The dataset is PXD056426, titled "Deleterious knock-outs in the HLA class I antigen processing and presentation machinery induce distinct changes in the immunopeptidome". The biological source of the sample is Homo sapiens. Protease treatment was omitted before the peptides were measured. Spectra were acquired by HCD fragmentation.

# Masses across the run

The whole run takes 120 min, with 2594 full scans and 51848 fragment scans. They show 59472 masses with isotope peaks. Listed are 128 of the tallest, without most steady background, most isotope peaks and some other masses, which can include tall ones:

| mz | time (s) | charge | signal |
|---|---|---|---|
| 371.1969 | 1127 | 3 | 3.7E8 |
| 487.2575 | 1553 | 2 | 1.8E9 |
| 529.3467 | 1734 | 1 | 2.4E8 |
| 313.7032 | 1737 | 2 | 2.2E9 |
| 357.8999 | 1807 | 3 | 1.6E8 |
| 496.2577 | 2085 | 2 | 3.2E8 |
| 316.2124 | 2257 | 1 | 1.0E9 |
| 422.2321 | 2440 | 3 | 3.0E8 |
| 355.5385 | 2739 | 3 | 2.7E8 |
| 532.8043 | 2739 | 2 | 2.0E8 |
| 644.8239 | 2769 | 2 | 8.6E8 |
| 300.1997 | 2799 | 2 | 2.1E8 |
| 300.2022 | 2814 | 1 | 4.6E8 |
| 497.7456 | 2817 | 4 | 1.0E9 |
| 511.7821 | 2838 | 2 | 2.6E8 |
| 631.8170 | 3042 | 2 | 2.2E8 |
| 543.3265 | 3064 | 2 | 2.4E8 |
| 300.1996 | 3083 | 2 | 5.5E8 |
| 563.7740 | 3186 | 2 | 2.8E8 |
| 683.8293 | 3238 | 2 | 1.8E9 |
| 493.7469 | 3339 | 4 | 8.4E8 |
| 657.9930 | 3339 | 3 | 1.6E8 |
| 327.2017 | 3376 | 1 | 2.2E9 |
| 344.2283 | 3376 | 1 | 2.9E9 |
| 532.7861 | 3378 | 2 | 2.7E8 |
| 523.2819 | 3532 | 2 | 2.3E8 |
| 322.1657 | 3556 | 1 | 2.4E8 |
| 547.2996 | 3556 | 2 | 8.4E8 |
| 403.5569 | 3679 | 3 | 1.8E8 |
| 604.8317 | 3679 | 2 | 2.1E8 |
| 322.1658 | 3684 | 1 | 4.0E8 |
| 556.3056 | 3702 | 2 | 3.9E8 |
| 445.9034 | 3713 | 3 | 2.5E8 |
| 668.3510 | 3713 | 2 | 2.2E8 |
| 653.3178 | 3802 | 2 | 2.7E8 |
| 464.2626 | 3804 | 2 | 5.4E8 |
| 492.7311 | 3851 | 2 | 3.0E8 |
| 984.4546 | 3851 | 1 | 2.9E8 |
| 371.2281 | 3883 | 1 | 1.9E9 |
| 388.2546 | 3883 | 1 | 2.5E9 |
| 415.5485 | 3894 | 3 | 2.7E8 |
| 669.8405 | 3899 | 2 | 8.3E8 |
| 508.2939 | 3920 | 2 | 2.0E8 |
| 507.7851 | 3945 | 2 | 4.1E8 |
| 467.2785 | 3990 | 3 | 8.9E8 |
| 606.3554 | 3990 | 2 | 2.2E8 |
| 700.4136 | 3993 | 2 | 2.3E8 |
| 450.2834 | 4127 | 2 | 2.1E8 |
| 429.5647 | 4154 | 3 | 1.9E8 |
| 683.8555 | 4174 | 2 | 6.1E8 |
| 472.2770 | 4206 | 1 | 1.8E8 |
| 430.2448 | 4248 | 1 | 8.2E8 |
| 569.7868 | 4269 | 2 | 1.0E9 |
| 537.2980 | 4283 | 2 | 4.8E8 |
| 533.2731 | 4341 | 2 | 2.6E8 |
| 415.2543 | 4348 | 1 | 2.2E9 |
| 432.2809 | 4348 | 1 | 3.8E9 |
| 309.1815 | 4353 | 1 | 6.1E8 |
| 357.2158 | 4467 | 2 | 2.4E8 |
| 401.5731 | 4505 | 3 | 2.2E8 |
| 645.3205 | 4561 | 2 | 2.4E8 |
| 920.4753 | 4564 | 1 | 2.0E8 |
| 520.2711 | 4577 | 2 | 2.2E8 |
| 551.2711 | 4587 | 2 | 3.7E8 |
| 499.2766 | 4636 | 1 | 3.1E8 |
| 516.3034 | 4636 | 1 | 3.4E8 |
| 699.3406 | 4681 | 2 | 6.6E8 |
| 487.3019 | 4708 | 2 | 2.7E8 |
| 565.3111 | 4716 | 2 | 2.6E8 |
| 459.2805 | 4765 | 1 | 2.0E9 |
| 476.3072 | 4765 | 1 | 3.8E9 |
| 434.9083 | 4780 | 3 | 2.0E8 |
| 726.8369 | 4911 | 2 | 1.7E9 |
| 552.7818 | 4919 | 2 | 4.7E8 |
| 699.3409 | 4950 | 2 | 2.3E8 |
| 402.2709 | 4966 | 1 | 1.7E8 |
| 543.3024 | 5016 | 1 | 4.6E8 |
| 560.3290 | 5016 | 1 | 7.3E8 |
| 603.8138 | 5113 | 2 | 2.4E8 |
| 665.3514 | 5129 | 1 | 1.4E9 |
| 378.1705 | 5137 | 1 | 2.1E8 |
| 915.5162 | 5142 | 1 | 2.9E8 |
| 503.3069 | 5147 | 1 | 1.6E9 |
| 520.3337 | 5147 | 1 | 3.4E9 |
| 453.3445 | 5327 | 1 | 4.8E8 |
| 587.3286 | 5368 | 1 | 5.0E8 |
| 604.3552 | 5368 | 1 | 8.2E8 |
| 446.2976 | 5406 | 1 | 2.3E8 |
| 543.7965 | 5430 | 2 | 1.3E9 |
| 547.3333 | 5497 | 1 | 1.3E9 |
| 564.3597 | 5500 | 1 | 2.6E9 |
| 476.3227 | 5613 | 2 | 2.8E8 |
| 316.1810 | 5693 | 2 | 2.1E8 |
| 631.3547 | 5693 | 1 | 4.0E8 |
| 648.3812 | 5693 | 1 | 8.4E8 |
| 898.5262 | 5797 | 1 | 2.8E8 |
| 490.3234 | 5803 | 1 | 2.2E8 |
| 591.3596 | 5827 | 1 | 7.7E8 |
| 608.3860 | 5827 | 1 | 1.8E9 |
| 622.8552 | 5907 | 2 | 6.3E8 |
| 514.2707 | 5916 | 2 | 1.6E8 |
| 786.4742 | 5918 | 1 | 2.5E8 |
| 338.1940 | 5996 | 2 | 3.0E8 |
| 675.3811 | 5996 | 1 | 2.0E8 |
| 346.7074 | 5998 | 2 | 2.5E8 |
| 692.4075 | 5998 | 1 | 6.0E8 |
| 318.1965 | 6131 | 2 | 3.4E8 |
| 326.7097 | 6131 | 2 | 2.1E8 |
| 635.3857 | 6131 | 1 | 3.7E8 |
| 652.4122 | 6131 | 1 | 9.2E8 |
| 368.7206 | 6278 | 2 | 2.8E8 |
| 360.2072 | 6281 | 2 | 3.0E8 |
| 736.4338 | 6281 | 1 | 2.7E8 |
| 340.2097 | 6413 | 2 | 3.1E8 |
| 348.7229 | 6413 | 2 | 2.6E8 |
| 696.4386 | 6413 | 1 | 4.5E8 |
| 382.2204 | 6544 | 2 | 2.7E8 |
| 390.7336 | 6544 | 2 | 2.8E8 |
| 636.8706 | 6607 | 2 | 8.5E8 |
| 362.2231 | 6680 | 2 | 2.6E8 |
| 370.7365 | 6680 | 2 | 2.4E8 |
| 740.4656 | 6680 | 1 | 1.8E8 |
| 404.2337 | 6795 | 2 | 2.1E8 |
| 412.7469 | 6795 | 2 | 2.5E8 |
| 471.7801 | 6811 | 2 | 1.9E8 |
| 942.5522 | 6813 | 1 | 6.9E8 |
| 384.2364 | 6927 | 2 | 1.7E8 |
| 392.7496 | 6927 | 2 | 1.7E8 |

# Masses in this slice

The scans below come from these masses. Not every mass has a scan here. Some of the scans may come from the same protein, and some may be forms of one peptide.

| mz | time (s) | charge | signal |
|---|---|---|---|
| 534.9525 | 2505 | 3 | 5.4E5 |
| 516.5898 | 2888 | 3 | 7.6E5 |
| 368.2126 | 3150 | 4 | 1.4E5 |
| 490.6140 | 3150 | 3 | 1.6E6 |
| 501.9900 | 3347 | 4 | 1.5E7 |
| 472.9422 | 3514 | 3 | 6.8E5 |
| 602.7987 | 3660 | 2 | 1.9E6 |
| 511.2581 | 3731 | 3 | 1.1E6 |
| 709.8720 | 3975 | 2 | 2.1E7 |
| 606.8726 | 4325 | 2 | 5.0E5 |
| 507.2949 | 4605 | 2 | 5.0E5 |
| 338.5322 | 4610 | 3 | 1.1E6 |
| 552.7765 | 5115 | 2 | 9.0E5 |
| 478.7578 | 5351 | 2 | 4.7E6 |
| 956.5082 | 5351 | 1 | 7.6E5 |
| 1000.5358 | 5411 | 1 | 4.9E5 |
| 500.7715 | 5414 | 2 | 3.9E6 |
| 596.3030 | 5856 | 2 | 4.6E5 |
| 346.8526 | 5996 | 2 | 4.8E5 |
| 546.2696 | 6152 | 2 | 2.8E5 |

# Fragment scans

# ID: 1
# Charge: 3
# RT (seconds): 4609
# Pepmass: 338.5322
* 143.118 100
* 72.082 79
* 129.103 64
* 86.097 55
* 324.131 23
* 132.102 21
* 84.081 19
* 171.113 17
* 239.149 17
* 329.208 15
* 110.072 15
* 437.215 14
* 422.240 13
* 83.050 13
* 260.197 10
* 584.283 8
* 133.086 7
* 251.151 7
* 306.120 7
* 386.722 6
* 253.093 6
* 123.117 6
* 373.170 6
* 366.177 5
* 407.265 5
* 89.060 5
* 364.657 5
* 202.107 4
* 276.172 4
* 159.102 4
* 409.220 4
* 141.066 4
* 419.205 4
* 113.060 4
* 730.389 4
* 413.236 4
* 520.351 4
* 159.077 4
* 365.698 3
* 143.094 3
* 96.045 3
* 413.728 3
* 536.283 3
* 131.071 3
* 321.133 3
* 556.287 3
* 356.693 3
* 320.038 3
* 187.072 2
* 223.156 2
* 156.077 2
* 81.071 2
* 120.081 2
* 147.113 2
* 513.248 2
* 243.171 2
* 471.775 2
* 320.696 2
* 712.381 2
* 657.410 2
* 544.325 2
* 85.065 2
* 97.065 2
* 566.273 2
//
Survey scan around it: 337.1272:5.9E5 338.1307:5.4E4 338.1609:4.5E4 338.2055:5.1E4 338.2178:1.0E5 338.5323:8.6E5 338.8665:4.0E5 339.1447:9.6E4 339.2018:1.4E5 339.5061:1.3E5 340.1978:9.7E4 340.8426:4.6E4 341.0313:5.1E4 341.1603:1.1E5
ID: AVADHLFKL, probability 99%
Source protein: Alanyl-tRNA editing protein Aarsd1 (AARSD1, Q9BTE6)
Marked peaks: 132.102 = y1 | 260.197 = y2 | 407.265 = y3 | 520.351 = y4 | 657.410 = y5 | 329.208 = y5(2+) | 386.722 = y6(2+) | 422.240 = y7(2+) | 471.775 = y8(2+) | 171.113 = b2 | 243.171 = y2-NH3 | 320.696 = y5-NH3(2+) | 413.236 = y7-H2O(2+) | 413.728 = y7-NH3(2+) | 143.118 = a2 | 159.077 = AD-CO internal | 187.072 = AD internal | 223.156 = HL-CO internal | 251.151 = HL internal | 253.093 = DH internal | 276.172 = FK internal | 324.131 = ADH internal | 366.177 = DHL internal | 437.215 = ADHL internal | 513.248 = DHLF internal | 72.082 = V immonium | 84.081 = K-NH3 immonium | 86.097 = L/I immonium | 110.072 = H immonium | 120.081 = F immonium

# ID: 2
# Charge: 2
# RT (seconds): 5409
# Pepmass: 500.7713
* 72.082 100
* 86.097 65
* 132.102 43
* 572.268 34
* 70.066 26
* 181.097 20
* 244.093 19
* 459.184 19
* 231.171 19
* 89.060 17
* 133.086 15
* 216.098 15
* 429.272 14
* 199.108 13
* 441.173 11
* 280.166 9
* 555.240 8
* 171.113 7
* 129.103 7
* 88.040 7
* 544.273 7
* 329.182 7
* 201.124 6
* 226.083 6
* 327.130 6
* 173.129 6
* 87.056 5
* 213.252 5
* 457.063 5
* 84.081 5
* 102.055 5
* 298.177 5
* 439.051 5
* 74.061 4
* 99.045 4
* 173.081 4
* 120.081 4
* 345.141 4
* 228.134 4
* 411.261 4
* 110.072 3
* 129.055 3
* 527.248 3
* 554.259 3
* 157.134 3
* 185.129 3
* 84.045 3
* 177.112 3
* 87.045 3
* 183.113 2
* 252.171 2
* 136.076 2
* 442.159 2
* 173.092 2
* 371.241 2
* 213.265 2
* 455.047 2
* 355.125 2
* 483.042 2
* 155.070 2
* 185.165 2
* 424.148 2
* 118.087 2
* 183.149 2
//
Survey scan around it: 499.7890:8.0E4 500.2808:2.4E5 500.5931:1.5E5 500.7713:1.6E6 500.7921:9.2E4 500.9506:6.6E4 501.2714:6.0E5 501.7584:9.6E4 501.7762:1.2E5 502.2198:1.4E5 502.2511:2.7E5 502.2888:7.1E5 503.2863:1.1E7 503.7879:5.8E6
ID: NETNIPTVL, probability 99%
Source protein: AP-3 complex subunit beta-2 (AP3B2, Q13367)
Marked peaks: 132.102 = y1 | 231.171 = y2 | 429.272 = y4 | 244.093 = b2 | 345.141 = b3 | 459.184 = b4 | 572.268 = b5 | 411.261 = y4-H2O | 226.083 = b2-H2O | 327.130 = b3-H2O | 441.173 = b4-H2O | 442.159 = b4-NH3 | 554.259 = b5-H2O | 555.240 = b5-NH3 | 87.056 = a1 | 216.098 = a2 | 544.273 = a5 | 171.113 = PT-CO internal | 173.129 = TV-CO internal | 181.097 = PT-H2O internal | 183.113 = TV-H2O internal | 199.108 = PT internal | 201.124 = TV internal | 228.134 = NI internal | 280.166 = PTV-H2O internal | 298.177 = PTV internal | 329.182 = TNI internal | 70.066 = P immonium | 72.082 = V immonium | 74.061 = T immonium | 84.045 = E-H2O immonium | 86.097 = L/I immonium | 102.055 = E immonium

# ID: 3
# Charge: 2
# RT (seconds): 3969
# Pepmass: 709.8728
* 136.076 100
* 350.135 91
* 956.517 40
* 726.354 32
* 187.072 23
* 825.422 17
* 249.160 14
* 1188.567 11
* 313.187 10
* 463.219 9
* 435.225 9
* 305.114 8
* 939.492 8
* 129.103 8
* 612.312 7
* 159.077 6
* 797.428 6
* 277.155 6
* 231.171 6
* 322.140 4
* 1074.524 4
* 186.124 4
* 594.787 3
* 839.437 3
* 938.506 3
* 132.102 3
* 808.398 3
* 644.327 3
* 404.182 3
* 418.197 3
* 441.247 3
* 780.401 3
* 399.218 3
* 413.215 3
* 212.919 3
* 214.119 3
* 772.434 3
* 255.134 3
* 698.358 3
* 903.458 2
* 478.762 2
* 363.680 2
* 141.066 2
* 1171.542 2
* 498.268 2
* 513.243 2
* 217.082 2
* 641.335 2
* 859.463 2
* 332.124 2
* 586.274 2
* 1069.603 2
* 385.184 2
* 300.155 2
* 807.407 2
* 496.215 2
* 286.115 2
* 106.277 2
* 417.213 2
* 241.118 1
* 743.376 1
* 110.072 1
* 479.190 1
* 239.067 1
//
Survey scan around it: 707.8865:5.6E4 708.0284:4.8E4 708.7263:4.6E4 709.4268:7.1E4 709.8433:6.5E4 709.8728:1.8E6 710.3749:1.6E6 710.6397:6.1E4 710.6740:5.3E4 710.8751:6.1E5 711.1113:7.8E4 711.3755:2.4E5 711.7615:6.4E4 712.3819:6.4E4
ID: GEYLPSKGAGNNVL, probability 99%
Source protein: Zinc finger MYM-type protein 2 (ZMYM2, Q9UBW7)
Marked peaks: 132.102 = y1 | 231.171 = y2 | 772.434 = y8 | 859.463 = y9 | 956.517 = y10 | 478.762 = y10(2+) | 1069.603 = y11 | 187.072 = b2 | 350.135 = b3 | 463.219 = b4 | 903.458 = b9 | 1074.524 = b11 | 1188.567 = b12 | 594.787 = b12(2+) | 441.247 = y4-H2O | 938.506 = y10-H2O | 939.492 = y10-NH3 | 332.124 = b3-H2O | 1171.542 = b12-NH3 | 586.274 = b12-NH3(2+) | 159.077 = a2 | 322.140 = a3 | 435.225 = a4 | 186.124 = KG internal | 214.119 = NV internal | 249.160 = YL-CO internal | 277.155 = YL internal | 286.115 = GNN internal | 313.187 = PSK internal | 385.184 = GNNV internal | 498.268 = PSKGAG internal | 136.076 = Y immonium

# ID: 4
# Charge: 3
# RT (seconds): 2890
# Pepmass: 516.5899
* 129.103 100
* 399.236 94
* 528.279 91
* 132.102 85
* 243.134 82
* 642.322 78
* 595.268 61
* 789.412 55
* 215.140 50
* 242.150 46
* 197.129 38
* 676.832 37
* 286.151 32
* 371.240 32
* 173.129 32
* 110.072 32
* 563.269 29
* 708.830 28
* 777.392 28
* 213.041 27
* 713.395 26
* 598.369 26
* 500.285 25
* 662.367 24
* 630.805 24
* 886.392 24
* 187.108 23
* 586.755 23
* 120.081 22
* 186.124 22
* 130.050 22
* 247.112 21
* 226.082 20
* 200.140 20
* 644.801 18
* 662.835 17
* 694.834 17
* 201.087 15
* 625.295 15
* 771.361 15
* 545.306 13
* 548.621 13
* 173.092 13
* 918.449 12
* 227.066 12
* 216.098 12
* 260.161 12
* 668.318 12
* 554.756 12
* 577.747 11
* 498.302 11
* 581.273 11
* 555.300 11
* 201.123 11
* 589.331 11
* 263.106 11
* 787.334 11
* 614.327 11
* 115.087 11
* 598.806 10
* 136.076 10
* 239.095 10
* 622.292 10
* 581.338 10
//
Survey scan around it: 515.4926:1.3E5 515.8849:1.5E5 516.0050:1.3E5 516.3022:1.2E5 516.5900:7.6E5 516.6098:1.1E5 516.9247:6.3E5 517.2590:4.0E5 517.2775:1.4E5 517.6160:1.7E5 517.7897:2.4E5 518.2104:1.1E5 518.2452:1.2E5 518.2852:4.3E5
ID: REIENEDM[Oxidation]RVQL, probability 99%
Source protein: Protein diaphanous homolog 1 (DIAPH1, O60610)
Marked peaks: 132.102 = y1 | 260.161 = y2 | 662.367 = y5 | 777.392 = y6 | 286.151 = b2 | 399.236 = b3 | 528.279 = b4 | 642.322 = b5 | 771.361 = b6 | 886.392 = b7 | 595.268 = b9(2+) | 644.801 = b10(2+) | 708.830 = b11(2+) | 242.150 = y2-H2O | 243.134 = y2-NH3 | 498.302 = y4-NH3 | 598.369 = y5-CH4SO | 713.395 = y6-CH4SO | 625.295 = b5-NH3 | 586.755 = b9-NH3(2+) | 371.240 = a3 | 500.285 = a4 | 614.327 = a5

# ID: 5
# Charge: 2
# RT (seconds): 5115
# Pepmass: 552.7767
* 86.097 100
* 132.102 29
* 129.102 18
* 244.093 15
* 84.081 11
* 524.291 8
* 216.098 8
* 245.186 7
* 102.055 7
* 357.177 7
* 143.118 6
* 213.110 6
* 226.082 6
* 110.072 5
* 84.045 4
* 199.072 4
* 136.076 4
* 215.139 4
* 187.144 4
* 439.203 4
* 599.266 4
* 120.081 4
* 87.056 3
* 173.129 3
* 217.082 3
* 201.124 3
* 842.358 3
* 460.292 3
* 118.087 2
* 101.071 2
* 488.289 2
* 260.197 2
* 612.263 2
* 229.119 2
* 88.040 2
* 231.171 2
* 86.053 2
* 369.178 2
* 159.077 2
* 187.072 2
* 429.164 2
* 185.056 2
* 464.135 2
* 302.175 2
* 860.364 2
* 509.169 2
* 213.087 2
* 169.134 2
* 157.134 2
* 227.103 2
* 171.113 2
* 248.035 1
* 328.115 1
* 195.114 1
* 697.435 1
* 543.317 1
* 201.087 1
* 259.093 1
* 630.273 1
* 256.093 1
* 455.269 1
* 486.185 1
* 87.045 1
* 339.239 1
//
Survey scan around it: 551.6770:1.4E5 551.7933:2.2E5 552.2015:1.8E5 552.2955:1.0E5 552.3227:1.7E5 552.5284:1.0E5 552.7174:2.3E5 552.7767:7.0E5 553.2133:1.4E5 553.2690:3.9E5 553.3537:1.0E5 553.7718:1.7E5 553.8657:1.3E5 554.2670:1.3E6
ID: NEIGSEETLL, probability 99%
Source protein: Alanyl-tRNA editing protein Aarsd1 (AARSD1, Q9BTE6)
Marked peaks: 132.102 = y1 | 245.186 = y2 | 244.093 = b2 | 357.177 = b3 | 630.273 = b6 | 860.364 = b8 | 226.082 = b2-H2O | 612.263 = b6-H2O | 842.358 = b8-H2O | 87.056 = a1 | 216.098 = a2 | 143.118 = IG-CO internal | 171.113 = IG internal | 187.144 = TL-CO internal | 199.072 = SE-H2O internal | 215.139 = TL internal | 217.082 = SE internal | 259.093 = EE internal | 84.045 = E-H2O immonium | 86.097 = L/I immonium | 102.055 = E immonium

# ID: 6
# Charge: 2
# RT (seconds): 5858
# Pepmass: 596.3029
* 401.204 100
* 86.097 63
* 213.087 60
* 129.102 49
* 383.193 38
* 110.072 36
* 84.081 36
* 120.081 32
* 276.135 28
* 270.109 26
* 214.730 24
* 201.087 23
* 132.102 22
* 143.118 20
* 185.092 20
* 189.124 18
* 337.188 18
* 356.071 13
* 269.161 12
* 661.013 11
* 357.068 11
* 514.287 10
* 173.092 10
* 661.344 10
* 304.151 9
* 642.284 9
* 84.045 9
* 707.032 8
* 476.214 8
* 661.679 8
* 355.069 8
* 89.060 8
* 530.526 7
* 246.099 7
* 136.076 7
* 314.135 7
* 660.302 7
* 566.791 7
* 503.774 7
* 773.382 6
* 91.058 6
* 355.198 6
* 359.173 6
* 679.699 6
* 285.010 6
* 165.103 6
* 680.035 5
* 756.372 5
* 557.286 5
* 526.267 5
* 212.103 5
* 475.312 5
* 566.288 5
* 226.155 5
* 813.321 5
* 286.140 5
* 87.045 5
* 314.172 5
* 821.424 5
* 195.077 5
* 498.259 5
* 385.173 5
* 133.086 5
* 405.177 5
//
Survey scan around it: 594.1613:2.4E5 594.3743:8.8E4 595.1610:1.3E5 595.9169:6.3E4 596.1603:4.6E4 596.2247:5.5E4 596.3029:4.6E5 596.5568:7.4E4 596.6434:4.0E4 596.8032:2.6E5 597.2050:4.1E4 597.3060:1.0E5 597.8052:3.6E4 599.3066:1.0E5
ID: AEFQTTIPDGI, probability 99%
Source protein: SH3 and PX domain-containing protein 2B (SH3PXD2B, A1X283)
Marked peaks: 132.102 = y1 | 189.124 = y2 | 304.151 = y3 | 401.204 = y4 | 514.287 = y5 | 201.087 = b2 | 476.214 = b4 | 286.140 = y3-H2O | 383.193 = y4-H2O | 660.302 = b6-H2O | 773.382 = b7-H2O | 173.092 = a2 | 270.109 = PDG internal | 405.177 = EFQ internal | 84.045 = E-H2O immonium | 86.097 = L/I immonium | 120.081 = F immonium

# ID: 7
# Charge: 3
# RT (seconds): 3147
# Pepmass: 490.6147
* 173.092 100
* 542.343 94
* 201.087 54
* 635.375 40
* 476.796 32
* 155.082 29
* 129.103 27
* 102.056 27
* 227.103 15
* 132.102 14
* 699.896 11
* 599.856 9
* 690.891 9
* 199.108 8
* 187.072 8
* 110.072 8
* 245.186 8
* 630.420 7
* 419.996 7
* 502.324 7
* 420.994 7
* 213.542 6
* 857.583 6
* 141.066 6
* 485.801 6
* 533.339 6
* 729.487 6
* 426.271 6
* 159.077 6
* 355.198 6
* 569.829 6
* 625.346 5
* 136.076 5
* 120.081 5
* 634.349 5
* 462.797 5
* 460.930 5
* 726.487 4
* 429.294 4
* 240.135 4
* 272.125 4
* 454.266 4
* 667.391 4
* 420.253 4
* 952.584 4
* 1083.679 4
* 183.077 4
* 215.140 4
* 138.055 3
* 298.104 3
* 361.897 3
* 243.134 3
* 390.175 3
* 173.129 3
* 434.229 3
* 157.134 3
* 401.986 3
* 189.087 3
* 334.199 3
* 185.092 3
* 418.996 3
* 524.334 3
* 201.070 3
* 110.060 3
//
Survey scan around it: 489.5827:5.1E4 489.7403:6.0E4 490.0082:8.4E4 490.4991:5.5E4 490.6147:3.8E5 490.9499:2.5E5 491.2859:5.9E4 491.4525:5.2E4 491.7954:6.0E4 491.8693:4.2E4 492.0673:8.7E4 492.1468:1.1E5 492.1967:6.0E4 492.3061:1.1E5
ID: AEADPEKVKKELL, probability 99%
Source protein: Translation initiation factor IF-2, mitochondrial (MTIF2, P46199)
Marked peaks: 132.102 = y1 | 245.186 = y2 | 502.324 = y4 | 630.420 = y5 | 729.487 = y6 | 857.583 = y7 | 429.294 = y7(2+) | 1083.679 = y9 | 542.343 = y9(2+) | 599.856 = y10(2+) | 635.375 = y11(2+) | 699.896 = y12(2+) | 201.087 = b2 | 272.125 = b3 | 533.339 = y9-H2O(2+) | 690.891 = y12-H2O(2+) | 183.077 = b2-H2O | 173.092 = a2 | 159.077 = AD-CO internal | 187.072 = AD internal | 199.108 = PE-CO internal | 215.140 = EL-CO internal | 227.103 = PE internal | 243.134 = EL internal | 355.198 = PEK internal | 454.266 = PEKV internal | 102.056 = E immonium

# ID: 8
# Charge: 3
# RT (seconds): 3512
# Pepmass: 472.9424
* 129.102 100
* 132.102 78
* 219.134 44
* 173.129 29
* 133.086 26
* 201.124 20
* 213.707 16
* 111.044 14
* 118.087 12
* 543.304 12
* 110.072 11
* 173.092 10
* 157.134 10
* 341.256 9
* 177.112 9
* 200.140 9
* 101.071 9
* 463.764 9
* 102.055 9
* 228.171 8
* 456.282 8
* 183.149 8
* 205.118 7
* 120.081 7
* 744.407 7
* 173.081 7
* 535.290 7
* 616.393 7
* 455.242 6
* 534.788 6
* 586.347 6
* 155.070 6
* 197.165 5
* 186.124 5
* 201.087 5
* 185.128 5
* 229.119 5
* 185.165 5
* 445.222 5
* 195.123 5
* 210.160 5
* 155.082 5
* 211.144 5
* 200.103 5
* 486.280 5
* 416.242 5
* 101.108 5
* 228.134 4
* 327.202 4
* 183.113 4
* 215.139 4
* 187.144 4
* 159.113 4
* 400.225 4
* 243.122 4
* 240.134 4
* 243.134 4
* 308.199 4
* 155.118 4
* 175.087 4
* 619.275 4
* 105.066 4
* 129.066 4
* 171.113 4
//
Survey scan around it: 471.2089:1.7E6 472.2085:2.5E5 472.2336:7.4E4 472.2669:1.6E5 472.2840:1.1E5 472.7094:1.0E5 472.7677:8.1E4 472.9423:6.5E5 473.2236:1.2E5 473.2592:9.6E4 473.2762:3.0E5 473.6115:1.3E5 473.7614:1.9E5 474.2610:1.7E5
ID: KVLDSKTAQNLSI, probability 99%
Source protein: Protein diaphanous homolog 1 (DIAPH1, O60610)
Marked peaks: 132.102 = y1 | 219.134 = y2 | 228.171 = b2 | 341.256 = b3 | 456.282 = b4 | 486.280 = b9(2+) | 201.124 = y2-H2O | 210.160 = b2-H2O | 211.144 = b2-NH3 | 327.202 = b6-H2O(2+) | 534.788 = b10-NH3(2+) | 101.108 = a1 | 101.071 = Q immonium | 535.290 = b10-NH3(2+) isotope

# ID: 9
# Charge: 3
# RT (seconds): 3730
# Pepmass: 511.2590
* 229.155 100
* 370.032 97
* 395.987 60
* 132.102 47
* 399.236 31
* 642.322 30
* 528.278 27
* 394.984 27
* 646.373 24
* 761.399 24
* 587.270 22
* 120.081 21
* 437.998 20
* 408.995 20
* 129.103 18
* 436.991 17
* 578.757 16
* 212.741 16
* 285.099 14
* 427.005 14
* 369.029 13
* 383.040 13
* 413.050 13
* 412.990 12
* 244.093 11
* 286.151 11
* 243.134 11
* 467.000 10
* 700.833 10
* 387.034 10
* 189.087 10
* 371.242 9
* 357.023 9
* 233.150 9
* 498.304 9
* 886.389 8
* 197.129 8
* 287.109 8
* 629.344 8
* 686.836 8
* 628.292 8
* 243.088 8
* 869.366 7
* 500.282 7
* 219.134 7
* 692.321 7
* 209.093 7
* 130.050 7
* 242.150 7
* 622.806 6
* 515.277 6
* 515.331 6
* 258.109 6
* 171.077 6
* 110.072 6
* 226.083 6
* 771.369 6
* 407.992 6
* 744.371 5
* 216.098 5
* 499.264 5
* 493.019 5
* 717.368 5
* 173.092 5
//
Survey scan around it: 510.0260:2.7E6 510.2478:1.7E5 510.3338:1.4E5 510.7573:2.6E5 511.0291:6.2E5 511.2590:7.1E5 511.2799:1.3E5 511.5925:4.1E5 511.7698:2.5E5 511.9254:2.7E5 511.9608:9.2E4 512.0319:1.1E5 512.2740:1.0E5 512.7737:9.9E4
Relative to scan 4, the neutral mass is about 15.99 Da lighter. Recurring here: that scan's b2, b3, b4, b5, b6, b7 and y1. Shifted by that mass, divided by the ion's charge: scan 4's b9(2+) to 587.270, b11(2+) to 700.833, y5 to 646.373, y6 to 761.399.
ID: REIENEDMRVQL, probability 99%
Source protein: Protein diaphanous homolog 1 (DIAPH1, O60610)
Marked peaks: 132.102 = y1 | 515.331 = y4 | 646.373 = y5 | 761.399 = y6 | 286.151 = b2 | 399.236 = b3 | 528.278 = b4 | 642.322 = b5 | 771.369 = b6 | 886.389 = b7 | 587.270 = b9(2+) | 700.833 = b11(2+) | 242.150 = y2-H2O | 243.134 = y2-NH3 | 498.304 = y4-NH3 | 629.344 = y5-NH3 | 744.371 = y6-NH3 | 869.366 = b7-NH3 | 578.757 = b9-NH3(2+) | 628.292 = b10-NH3(2+) | 692.321 = b11-NH3(2+) | 371.242 = a3 | 500.282 = a4 | 515.277 = MRVQ internal

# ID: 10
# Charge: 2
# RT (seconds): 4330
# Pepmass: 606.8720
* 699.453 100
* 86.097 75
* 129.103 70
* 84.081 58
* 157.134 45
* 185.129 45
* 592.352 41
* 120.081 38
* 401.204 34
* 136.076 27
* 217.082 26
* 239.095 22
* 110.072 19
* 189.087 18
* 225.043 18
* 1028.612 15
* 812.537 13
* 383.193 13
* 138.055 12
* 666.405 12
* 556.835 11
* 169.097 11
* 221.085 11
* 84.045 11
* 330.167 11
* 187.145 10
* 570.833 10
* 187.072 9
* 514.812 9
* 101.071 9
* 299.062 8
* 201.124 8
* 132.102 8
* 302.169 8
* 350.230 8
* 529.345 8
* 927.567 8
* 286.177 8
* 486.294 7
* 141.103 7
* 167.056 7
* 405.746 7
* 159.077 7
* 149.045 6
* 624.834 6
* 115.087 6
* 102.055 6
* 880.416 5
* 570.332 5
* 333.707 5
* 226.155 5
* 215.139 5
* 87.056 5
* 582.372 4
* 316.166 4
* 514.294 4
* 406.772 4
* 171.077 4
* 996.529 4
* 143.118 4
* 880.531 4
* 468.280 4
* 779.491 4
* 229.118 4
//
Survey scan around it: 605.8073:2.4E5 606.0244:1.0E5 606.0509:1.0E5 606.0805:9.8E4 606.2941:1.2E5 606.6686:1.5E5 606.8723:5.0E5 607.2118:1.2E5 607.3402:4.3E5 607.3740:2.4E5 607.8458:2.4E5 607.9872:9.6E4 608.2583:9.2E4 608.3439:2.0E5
ID: ALTDIPSLRKV, probability 90%
Source protein: Cytochrome b5 reductase 4 (CYB5R4, Q7L1T6)
Marked peaks: 699.453 = y6 | 350.230 = y6(2+) | 812.537 = y7 | 406.772 = y7(2+) | 927.567 = y8 | 1028.612 = y9 | 514.812 = y9(2+) | 185.129 = b2 | 286.177 = b3 | 401.204 = b4 | 383.193 = b4-H2O | 157.134 = a2 | 330.167 = LTD internal | 582.372 = PSLRK internal | 84.081 = K-NH3 immonium | 86.097 = L/I immonium

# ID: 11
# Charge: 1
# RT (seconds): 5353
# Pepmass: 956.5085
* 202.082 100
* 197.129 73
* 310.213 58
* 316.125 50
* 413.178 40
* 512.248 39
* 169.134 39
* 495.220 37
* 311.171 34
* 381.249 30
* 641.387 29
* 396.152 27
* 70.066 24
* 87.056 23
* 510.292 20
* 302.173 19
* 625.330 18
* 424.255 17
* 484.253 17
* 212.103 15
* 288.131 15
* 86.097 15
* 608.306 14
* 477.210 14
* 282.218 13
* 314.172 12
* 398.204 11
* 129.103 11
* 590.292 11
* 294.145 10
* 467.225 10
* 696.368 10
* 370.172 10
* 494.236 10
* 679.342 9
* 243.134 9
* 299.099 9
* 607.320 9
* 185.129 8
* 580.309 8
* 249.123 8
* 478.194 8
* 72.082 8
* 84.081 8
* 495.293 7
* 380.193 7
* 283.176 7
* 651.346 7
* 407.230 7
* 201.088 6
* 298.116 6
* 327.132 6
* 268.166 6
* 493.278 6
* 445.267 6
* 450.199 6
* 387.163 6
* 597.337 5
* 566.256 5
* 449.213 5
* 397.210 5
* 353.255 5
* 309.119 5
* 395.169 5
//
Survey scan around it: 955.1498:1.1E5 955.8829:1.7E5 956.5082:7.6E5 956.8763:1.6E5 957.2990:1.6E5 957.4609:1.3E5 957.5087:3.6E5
ID: NSNPVIAEL, probability 99%
Source protein: Phosphatase and actin regulator 4 (PHACTR4, Q8IZ21)
Marked peaks: 445.267 = y4 | 641.387 = y6 | 202.082 = b2 | 316.125 = b3 | 413.178 = b4 | 512.248 = b5 | 625.330 = b6 | 696.368 = b7 | 243.134 = y2-H2O | 314.172 = y3-H2O | 395.169 = b4-H2O | 396.152 = b4-NH3 | 494.236 = b5-H2O | 495.220 = b5-NH3 | 607.320 = b6-H2O | 608.306 = b6-NH3 | 679.342 = b7-NH3 | 87.056 = a1 | 288.131 = a3 | 484.253 = a5 | 597.337 = a6 | 169.134 = PV-CO internal | 185.129 = IA internal | 197.129 = PV internal | 201.088 = AE internal | 212.103 = NP internal | 310.213 = PVI internal | 311.171 = NPV internal | 381.249 = PVIA internal | 398.204 = SNPV internal | 424.255 = NPVI internal | 510.292 = PVIAE internal | 70.066 = P immonium | 72.082 = V immonium | 86.097 = L/I immonium

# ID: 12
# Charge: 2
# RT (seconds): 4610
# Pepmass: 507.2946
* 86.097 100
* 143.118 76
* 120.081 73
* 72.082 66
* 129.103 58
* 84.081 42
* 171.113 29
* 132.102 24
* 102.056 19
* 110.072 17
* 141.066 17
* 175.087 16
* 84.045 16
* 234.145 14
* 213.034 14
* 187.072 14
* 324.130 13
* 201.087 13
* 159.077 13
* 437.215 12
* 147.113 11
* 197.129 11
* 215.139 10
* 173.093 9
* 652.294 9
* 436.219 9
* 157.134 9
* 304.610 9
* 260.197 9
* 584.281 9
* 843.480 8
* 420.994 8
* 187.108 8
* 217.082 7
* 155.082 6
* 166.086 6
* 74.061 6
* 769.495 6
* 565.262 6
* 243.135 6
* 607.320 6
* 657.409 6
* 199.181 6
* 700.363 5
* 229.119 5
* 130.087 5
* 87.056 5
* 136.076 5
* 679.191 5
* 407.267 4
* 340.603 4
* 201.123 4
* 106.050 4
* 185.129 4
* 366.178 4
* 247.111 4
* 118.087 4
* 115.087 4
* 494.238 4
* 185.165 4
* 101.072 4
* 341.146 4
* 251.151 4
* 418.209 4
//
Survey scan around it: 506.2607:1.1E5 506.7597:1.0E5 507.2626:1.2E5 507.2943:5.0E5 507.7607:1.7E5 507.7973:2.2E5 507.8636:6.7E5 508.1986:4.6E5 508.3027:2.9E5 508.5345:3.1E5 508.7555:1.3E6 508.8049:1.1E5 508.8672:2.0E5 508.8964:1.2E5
The same neutral mass as scan 1, in a different charge state and at about the same time. Shared peaks include that scan's b2, y1, y2, y3 and y5.
ID: AVADHLFKL, probability 99%
Source protein: Alanyl-tRNA editing protein Aarsd1 (AARSD1, Q9BTE6)
Marked peaks: 132.102 = y1 | 260.197 = y2 | 407.267 = y3 | 657.409 = y5 | 843.480 = y7 | 171.113 = b2 | 494.238 = b5 | 607.320 = b6 | 143.118 = a2 | 159.077 = AD-CO internal | 187.072 = AD internal | 251.151 = HL internal | 324.130 = ADH internal | 366.178 = DHL internal | 437.215 = ADHL internal | 72.082 = V immonium | 84.081 = K-NH3 immonium | 86.097 = L/I immonium | 110.072 = H immonium | 120.081 = F immonium

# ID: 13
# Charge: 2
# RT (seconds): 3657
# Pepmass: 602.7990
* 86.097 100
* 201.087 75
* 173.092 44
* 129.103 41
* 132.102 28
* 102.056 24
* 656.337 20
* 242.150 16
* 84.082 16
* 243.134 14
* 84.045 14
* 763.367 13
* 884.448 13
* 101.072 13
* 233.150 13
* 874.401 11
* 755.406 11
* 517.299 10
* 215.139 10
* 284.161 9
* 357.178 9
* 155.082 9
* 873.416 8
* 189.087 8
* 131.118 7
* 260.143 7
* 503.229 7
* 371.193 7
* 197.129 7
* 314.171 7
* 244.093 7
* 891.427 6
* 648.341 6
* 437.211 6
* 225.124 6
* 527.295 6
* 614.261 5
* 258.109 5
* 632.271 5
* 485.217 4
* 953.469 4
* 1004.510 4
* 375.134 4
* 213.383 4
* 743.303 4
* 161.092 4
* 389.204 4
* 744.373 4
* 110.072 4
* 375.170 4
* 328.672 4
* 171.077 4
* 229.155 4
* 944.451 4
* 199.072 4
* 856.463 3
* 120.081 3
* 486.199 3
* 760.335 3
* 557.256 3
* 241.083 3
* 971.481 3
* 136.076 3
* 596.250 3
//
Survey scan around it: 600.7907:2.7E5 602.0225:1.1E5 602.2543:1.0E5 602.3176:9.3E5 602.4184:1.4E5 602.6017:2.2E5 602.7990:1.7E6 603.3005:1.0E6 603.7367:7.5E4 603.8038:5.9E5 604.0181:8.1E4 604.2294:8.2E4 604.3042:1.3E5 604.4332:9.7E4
ID: AEIQDMKQEL, probability 99%
Source protein: Guided entry of tail-anchored proteins factor 1 (GET1, O00258)
Marked peaks: 132.102 = y1 | 389.204 = y3 | 517.299 = y4 | 648.341 = y5 | 763.367 = y6 | 891.427 = y7 | 1004.510 = y8 | 201.087 = b2 | 314.171 = b3 | 557.256 = b5 | 944.451 = b8 | 243.134 = y2-H2O | 371.193 = y3-H2O | 873.416 = y7-H2O | 874.401 = y7-NH3 | 437.211 = y7-H2O(2+) | 173.092 = a2 | 242.150 = IQ internal | 244.093 = QD internal | 258.109 = QE internal | 260.143 = MK internal | 357.178 = IQD internal | 375.134 = QDM internal | 375.170 = DMK internal | 503.229 = QDMK internal | 84.045 = E-H2O immonium | 84.082 = K-NH3 immonium | 86.097 = L/I immonium | 101.072 = Q immonium | 102.056 = E immonium

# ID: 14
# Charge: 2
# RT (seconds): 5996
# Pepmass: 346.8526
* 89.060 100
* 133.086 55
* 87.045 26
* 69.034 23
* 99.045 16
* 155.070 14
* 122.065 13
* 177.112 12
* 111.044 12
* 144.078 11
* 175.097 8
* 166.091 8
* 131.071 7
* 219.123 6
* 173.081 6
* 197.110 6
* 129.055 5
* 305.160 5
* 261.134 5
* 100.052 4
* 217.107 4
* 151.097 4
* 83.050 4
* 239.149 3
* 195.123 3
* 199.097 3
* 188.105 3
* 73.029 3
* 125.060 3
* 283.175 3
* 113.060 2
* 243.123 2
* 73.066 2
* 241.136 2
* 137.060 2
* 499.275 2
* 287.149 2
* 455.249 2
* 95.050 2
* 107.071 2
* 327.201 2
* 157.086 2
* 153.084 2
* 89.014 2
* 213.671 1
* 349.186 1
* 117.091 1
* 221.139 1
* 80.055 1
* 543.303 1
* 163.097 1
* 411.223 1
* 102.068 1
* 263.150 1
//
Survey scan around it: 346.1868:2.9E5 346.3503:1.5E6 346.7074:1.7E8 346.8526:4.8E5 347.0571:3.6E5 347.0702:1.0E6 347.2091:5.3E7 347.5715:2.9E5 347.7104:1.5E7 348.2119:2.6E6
ID: unknown

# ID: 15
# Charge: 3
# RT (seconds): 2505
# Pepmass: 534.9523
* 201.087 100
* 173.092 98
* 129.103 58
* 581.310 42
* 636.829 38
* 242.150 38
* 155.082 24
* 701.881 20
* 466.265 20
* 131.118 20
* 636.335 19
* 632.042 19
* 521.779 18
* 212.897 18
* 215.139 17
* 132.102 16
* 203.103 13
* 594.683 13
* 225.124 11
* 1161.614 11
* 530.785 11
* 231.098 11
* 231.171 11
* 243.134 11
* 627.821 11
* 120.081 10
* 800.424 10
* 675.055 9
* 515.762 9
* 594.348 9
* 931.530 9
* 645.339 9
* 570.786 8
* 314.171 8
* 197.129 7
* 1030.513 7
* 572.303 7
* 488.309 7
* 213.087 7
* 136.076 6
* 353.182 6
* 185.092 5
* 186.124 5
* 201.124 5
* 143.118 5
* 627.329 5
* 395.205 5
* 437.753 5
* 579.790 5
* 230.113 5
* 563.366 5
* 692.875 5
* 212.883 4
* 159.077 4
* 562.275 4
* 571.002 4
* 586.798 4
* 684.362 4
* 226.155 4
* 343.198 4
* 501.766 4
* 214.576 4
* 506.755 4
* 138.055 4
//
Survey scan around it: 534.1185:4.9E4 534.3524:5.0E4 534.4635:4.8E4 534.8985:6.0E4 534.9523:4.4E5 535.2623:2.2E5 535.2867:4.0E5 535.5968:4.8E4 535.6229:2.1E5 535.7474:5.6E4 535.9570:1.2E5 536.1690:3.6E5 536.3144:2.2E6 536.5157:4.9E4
ID: AELQTEGSNGKKEVL, probability 99%
Source protein: Alanyl-tRNA editing protein Aarsd1 (AARSD1, Q9BTE6)
Marked peaks: 132.102 = y1 | 231.171 = y2 | 488.309 = y4 | 437.753 = y8(2+) | 931.530 = y9 | 466.265 = y9(2+) | 530.785 = y10(2+) | 1161.614 = y11 | 581.310 = y11(2+) | 645.339 = y12(2+) | 701.881 = y13(2+) | 201.087 = b2 | 314.171 = b3 | 521.779 = y10-H2O(2+) | 572.303 = y11-H2O(2+) | 636.335 = y12-H2O(2+) | 636.829 = y12-NH3(2+) | 692.875 = y13-H2O(2+) | 173.092 = a2 | 186.124 = GK internal | 203.103 = TE-CO internal | 213.087 = TE-H2O internal | 215.139 = EL-CO internal | 225.124 = EL-H2O internal | 230.113 = QT internal | 231.098 = TE internal | 242.150 = LQ internal | 243.134 = EL internal | 343.198 = LQT internal

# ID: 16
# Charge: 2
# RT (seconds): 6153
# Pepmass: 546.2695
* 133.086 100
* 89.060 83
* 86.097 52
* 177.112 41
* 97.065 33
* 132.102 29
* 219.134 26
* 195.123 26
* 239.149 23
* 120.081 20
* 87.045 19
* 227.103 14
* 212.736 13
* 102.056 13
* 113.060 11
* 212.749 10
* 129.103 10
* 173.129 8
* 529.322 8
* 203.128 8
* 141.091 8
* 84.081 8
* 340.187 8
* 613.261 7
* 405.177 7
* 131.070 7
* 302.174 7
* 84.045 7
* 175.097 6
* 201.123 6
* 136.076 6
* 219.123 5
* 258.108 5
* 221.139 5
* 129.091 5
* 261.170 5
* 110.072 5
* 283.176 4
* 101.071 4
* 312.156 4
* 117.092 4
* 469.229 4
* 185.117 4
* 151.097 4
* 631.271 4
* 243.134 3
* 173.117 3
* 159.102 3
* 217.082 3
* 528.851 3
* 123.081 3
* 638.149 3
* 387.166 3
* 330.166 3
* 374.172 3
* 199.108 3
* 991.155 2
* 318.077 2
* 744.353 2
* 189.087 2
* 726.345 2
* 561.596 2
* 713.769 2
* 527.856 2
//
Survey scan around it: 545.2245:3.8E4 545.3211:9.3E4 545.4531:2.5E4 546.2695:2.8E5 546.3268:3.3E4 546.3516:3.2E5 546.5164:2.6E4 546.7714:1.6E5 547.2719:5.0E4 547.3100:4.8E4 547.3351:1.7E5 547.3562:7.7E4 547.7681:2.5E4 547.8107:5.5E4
ID: QEFPEIESL, probability 99%
Source protein: AP-3 complex subunit beta-2 (AP3B2, Q13367)
Marked peaks: 132.102 = y1 | 219.134 = y2 | 258.108 = b2 | 405.177 = b3 | 631.271 = b5 | 744.353 = b6 | 201.123 = y2-H2O | 330.166 = y3-H2O | 387.166 = b3-H2O | 613.261 = b5-H2O | 726.345 = b6-H2O | 101.071 = a1 | 340.187 = PEI internal | 374.172 = EFP internal | 469.229 = PEIE internal | 84.045 = E-H2O immonium | 86.097 = L/I immonium | 102.056 = E immonium | 120.081 = F immonium

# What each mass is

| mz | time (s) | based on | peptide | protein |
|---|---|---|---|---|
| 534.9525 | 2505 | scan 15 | AELQTEGSNGKKEVL | AARSD1 |
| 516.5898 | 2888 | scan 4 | REIENEDM[Oxidation]RVQL | DIAPH1 |
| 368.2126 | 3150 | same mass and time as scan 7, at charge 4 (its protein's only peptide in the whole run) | AEADPEKVKKELL | MTIF2 (rests on one peptide) |
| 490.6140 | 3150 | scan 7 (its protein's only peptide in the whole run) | AEADPEKVKKELL | MTIF2 (rests on one peptide) |
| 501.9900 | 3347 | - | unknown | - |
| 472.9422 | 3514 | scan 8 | KVLDSKTAQNLSI | DIAPH1 |
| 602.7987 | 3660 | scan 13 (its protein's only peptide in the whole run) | AEIQDMKQEL | GET1 (rests on one peptide) |
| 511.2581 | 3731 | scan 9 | REIENEDMRVQL | DIAPH1 |
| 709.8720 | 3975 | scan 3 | GEYLPSKGAGNNVL | ZMYM2 |
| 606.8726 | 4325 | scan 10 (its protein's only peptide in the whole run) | ALTDIPSLRKV | CYB5R4 (rests on one peptide) |
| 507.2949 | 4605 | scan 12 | AVADHLFKL | AARSD1 |
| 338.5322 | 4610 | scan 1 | AVADHLFKL | AARSD1 |
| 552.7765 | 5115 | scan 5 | NEIGSEETLL | AARSD1 |
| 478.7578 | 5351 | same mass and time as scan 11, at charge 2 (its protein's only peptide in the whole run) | NSNPVIAEL | PHACTR4 (rests on one peptide) |
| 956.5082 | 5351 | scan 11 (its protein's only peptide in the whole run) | NSNPVIAEL | PHACTR4 (rests on one peptide) |
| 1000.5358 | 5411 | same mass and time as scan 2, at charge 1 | NETNIPTVL | AP3B2 |
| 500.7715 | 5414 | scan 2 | NETNIPTVL | AP3B2 |
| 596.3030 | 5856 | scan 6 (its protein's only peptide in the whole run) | AEFQTTIPDGI | SH3PXD2B (rests on one peptide) |
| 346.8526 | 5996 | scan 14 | unknown | - |
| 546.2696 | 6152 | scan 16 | QEFPEIESL | AP3B2 |

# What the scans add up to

- Scans 1, 5, 12 and 15: 3 peptides of Alanyl-tRNA editing protein Aarsd1 (AARSD1, Q9BTE6). These scans cover residues 24-38, 117-125 and 331-340 of its 412 residues.
- Scans 2 and 16: 2 peptides of AP-3 complex subunit beta-2 (AP3B2, Q13367). These scans cover residues 403-411 and 920-928 of its 1082 residues.
- Scans 4, 8 and 9: 2 peptides of Protein diaphanous homolog 1 (DIAPH1, O60610). These scans cover residues 351-362 and 850-862 of its 1272 residues.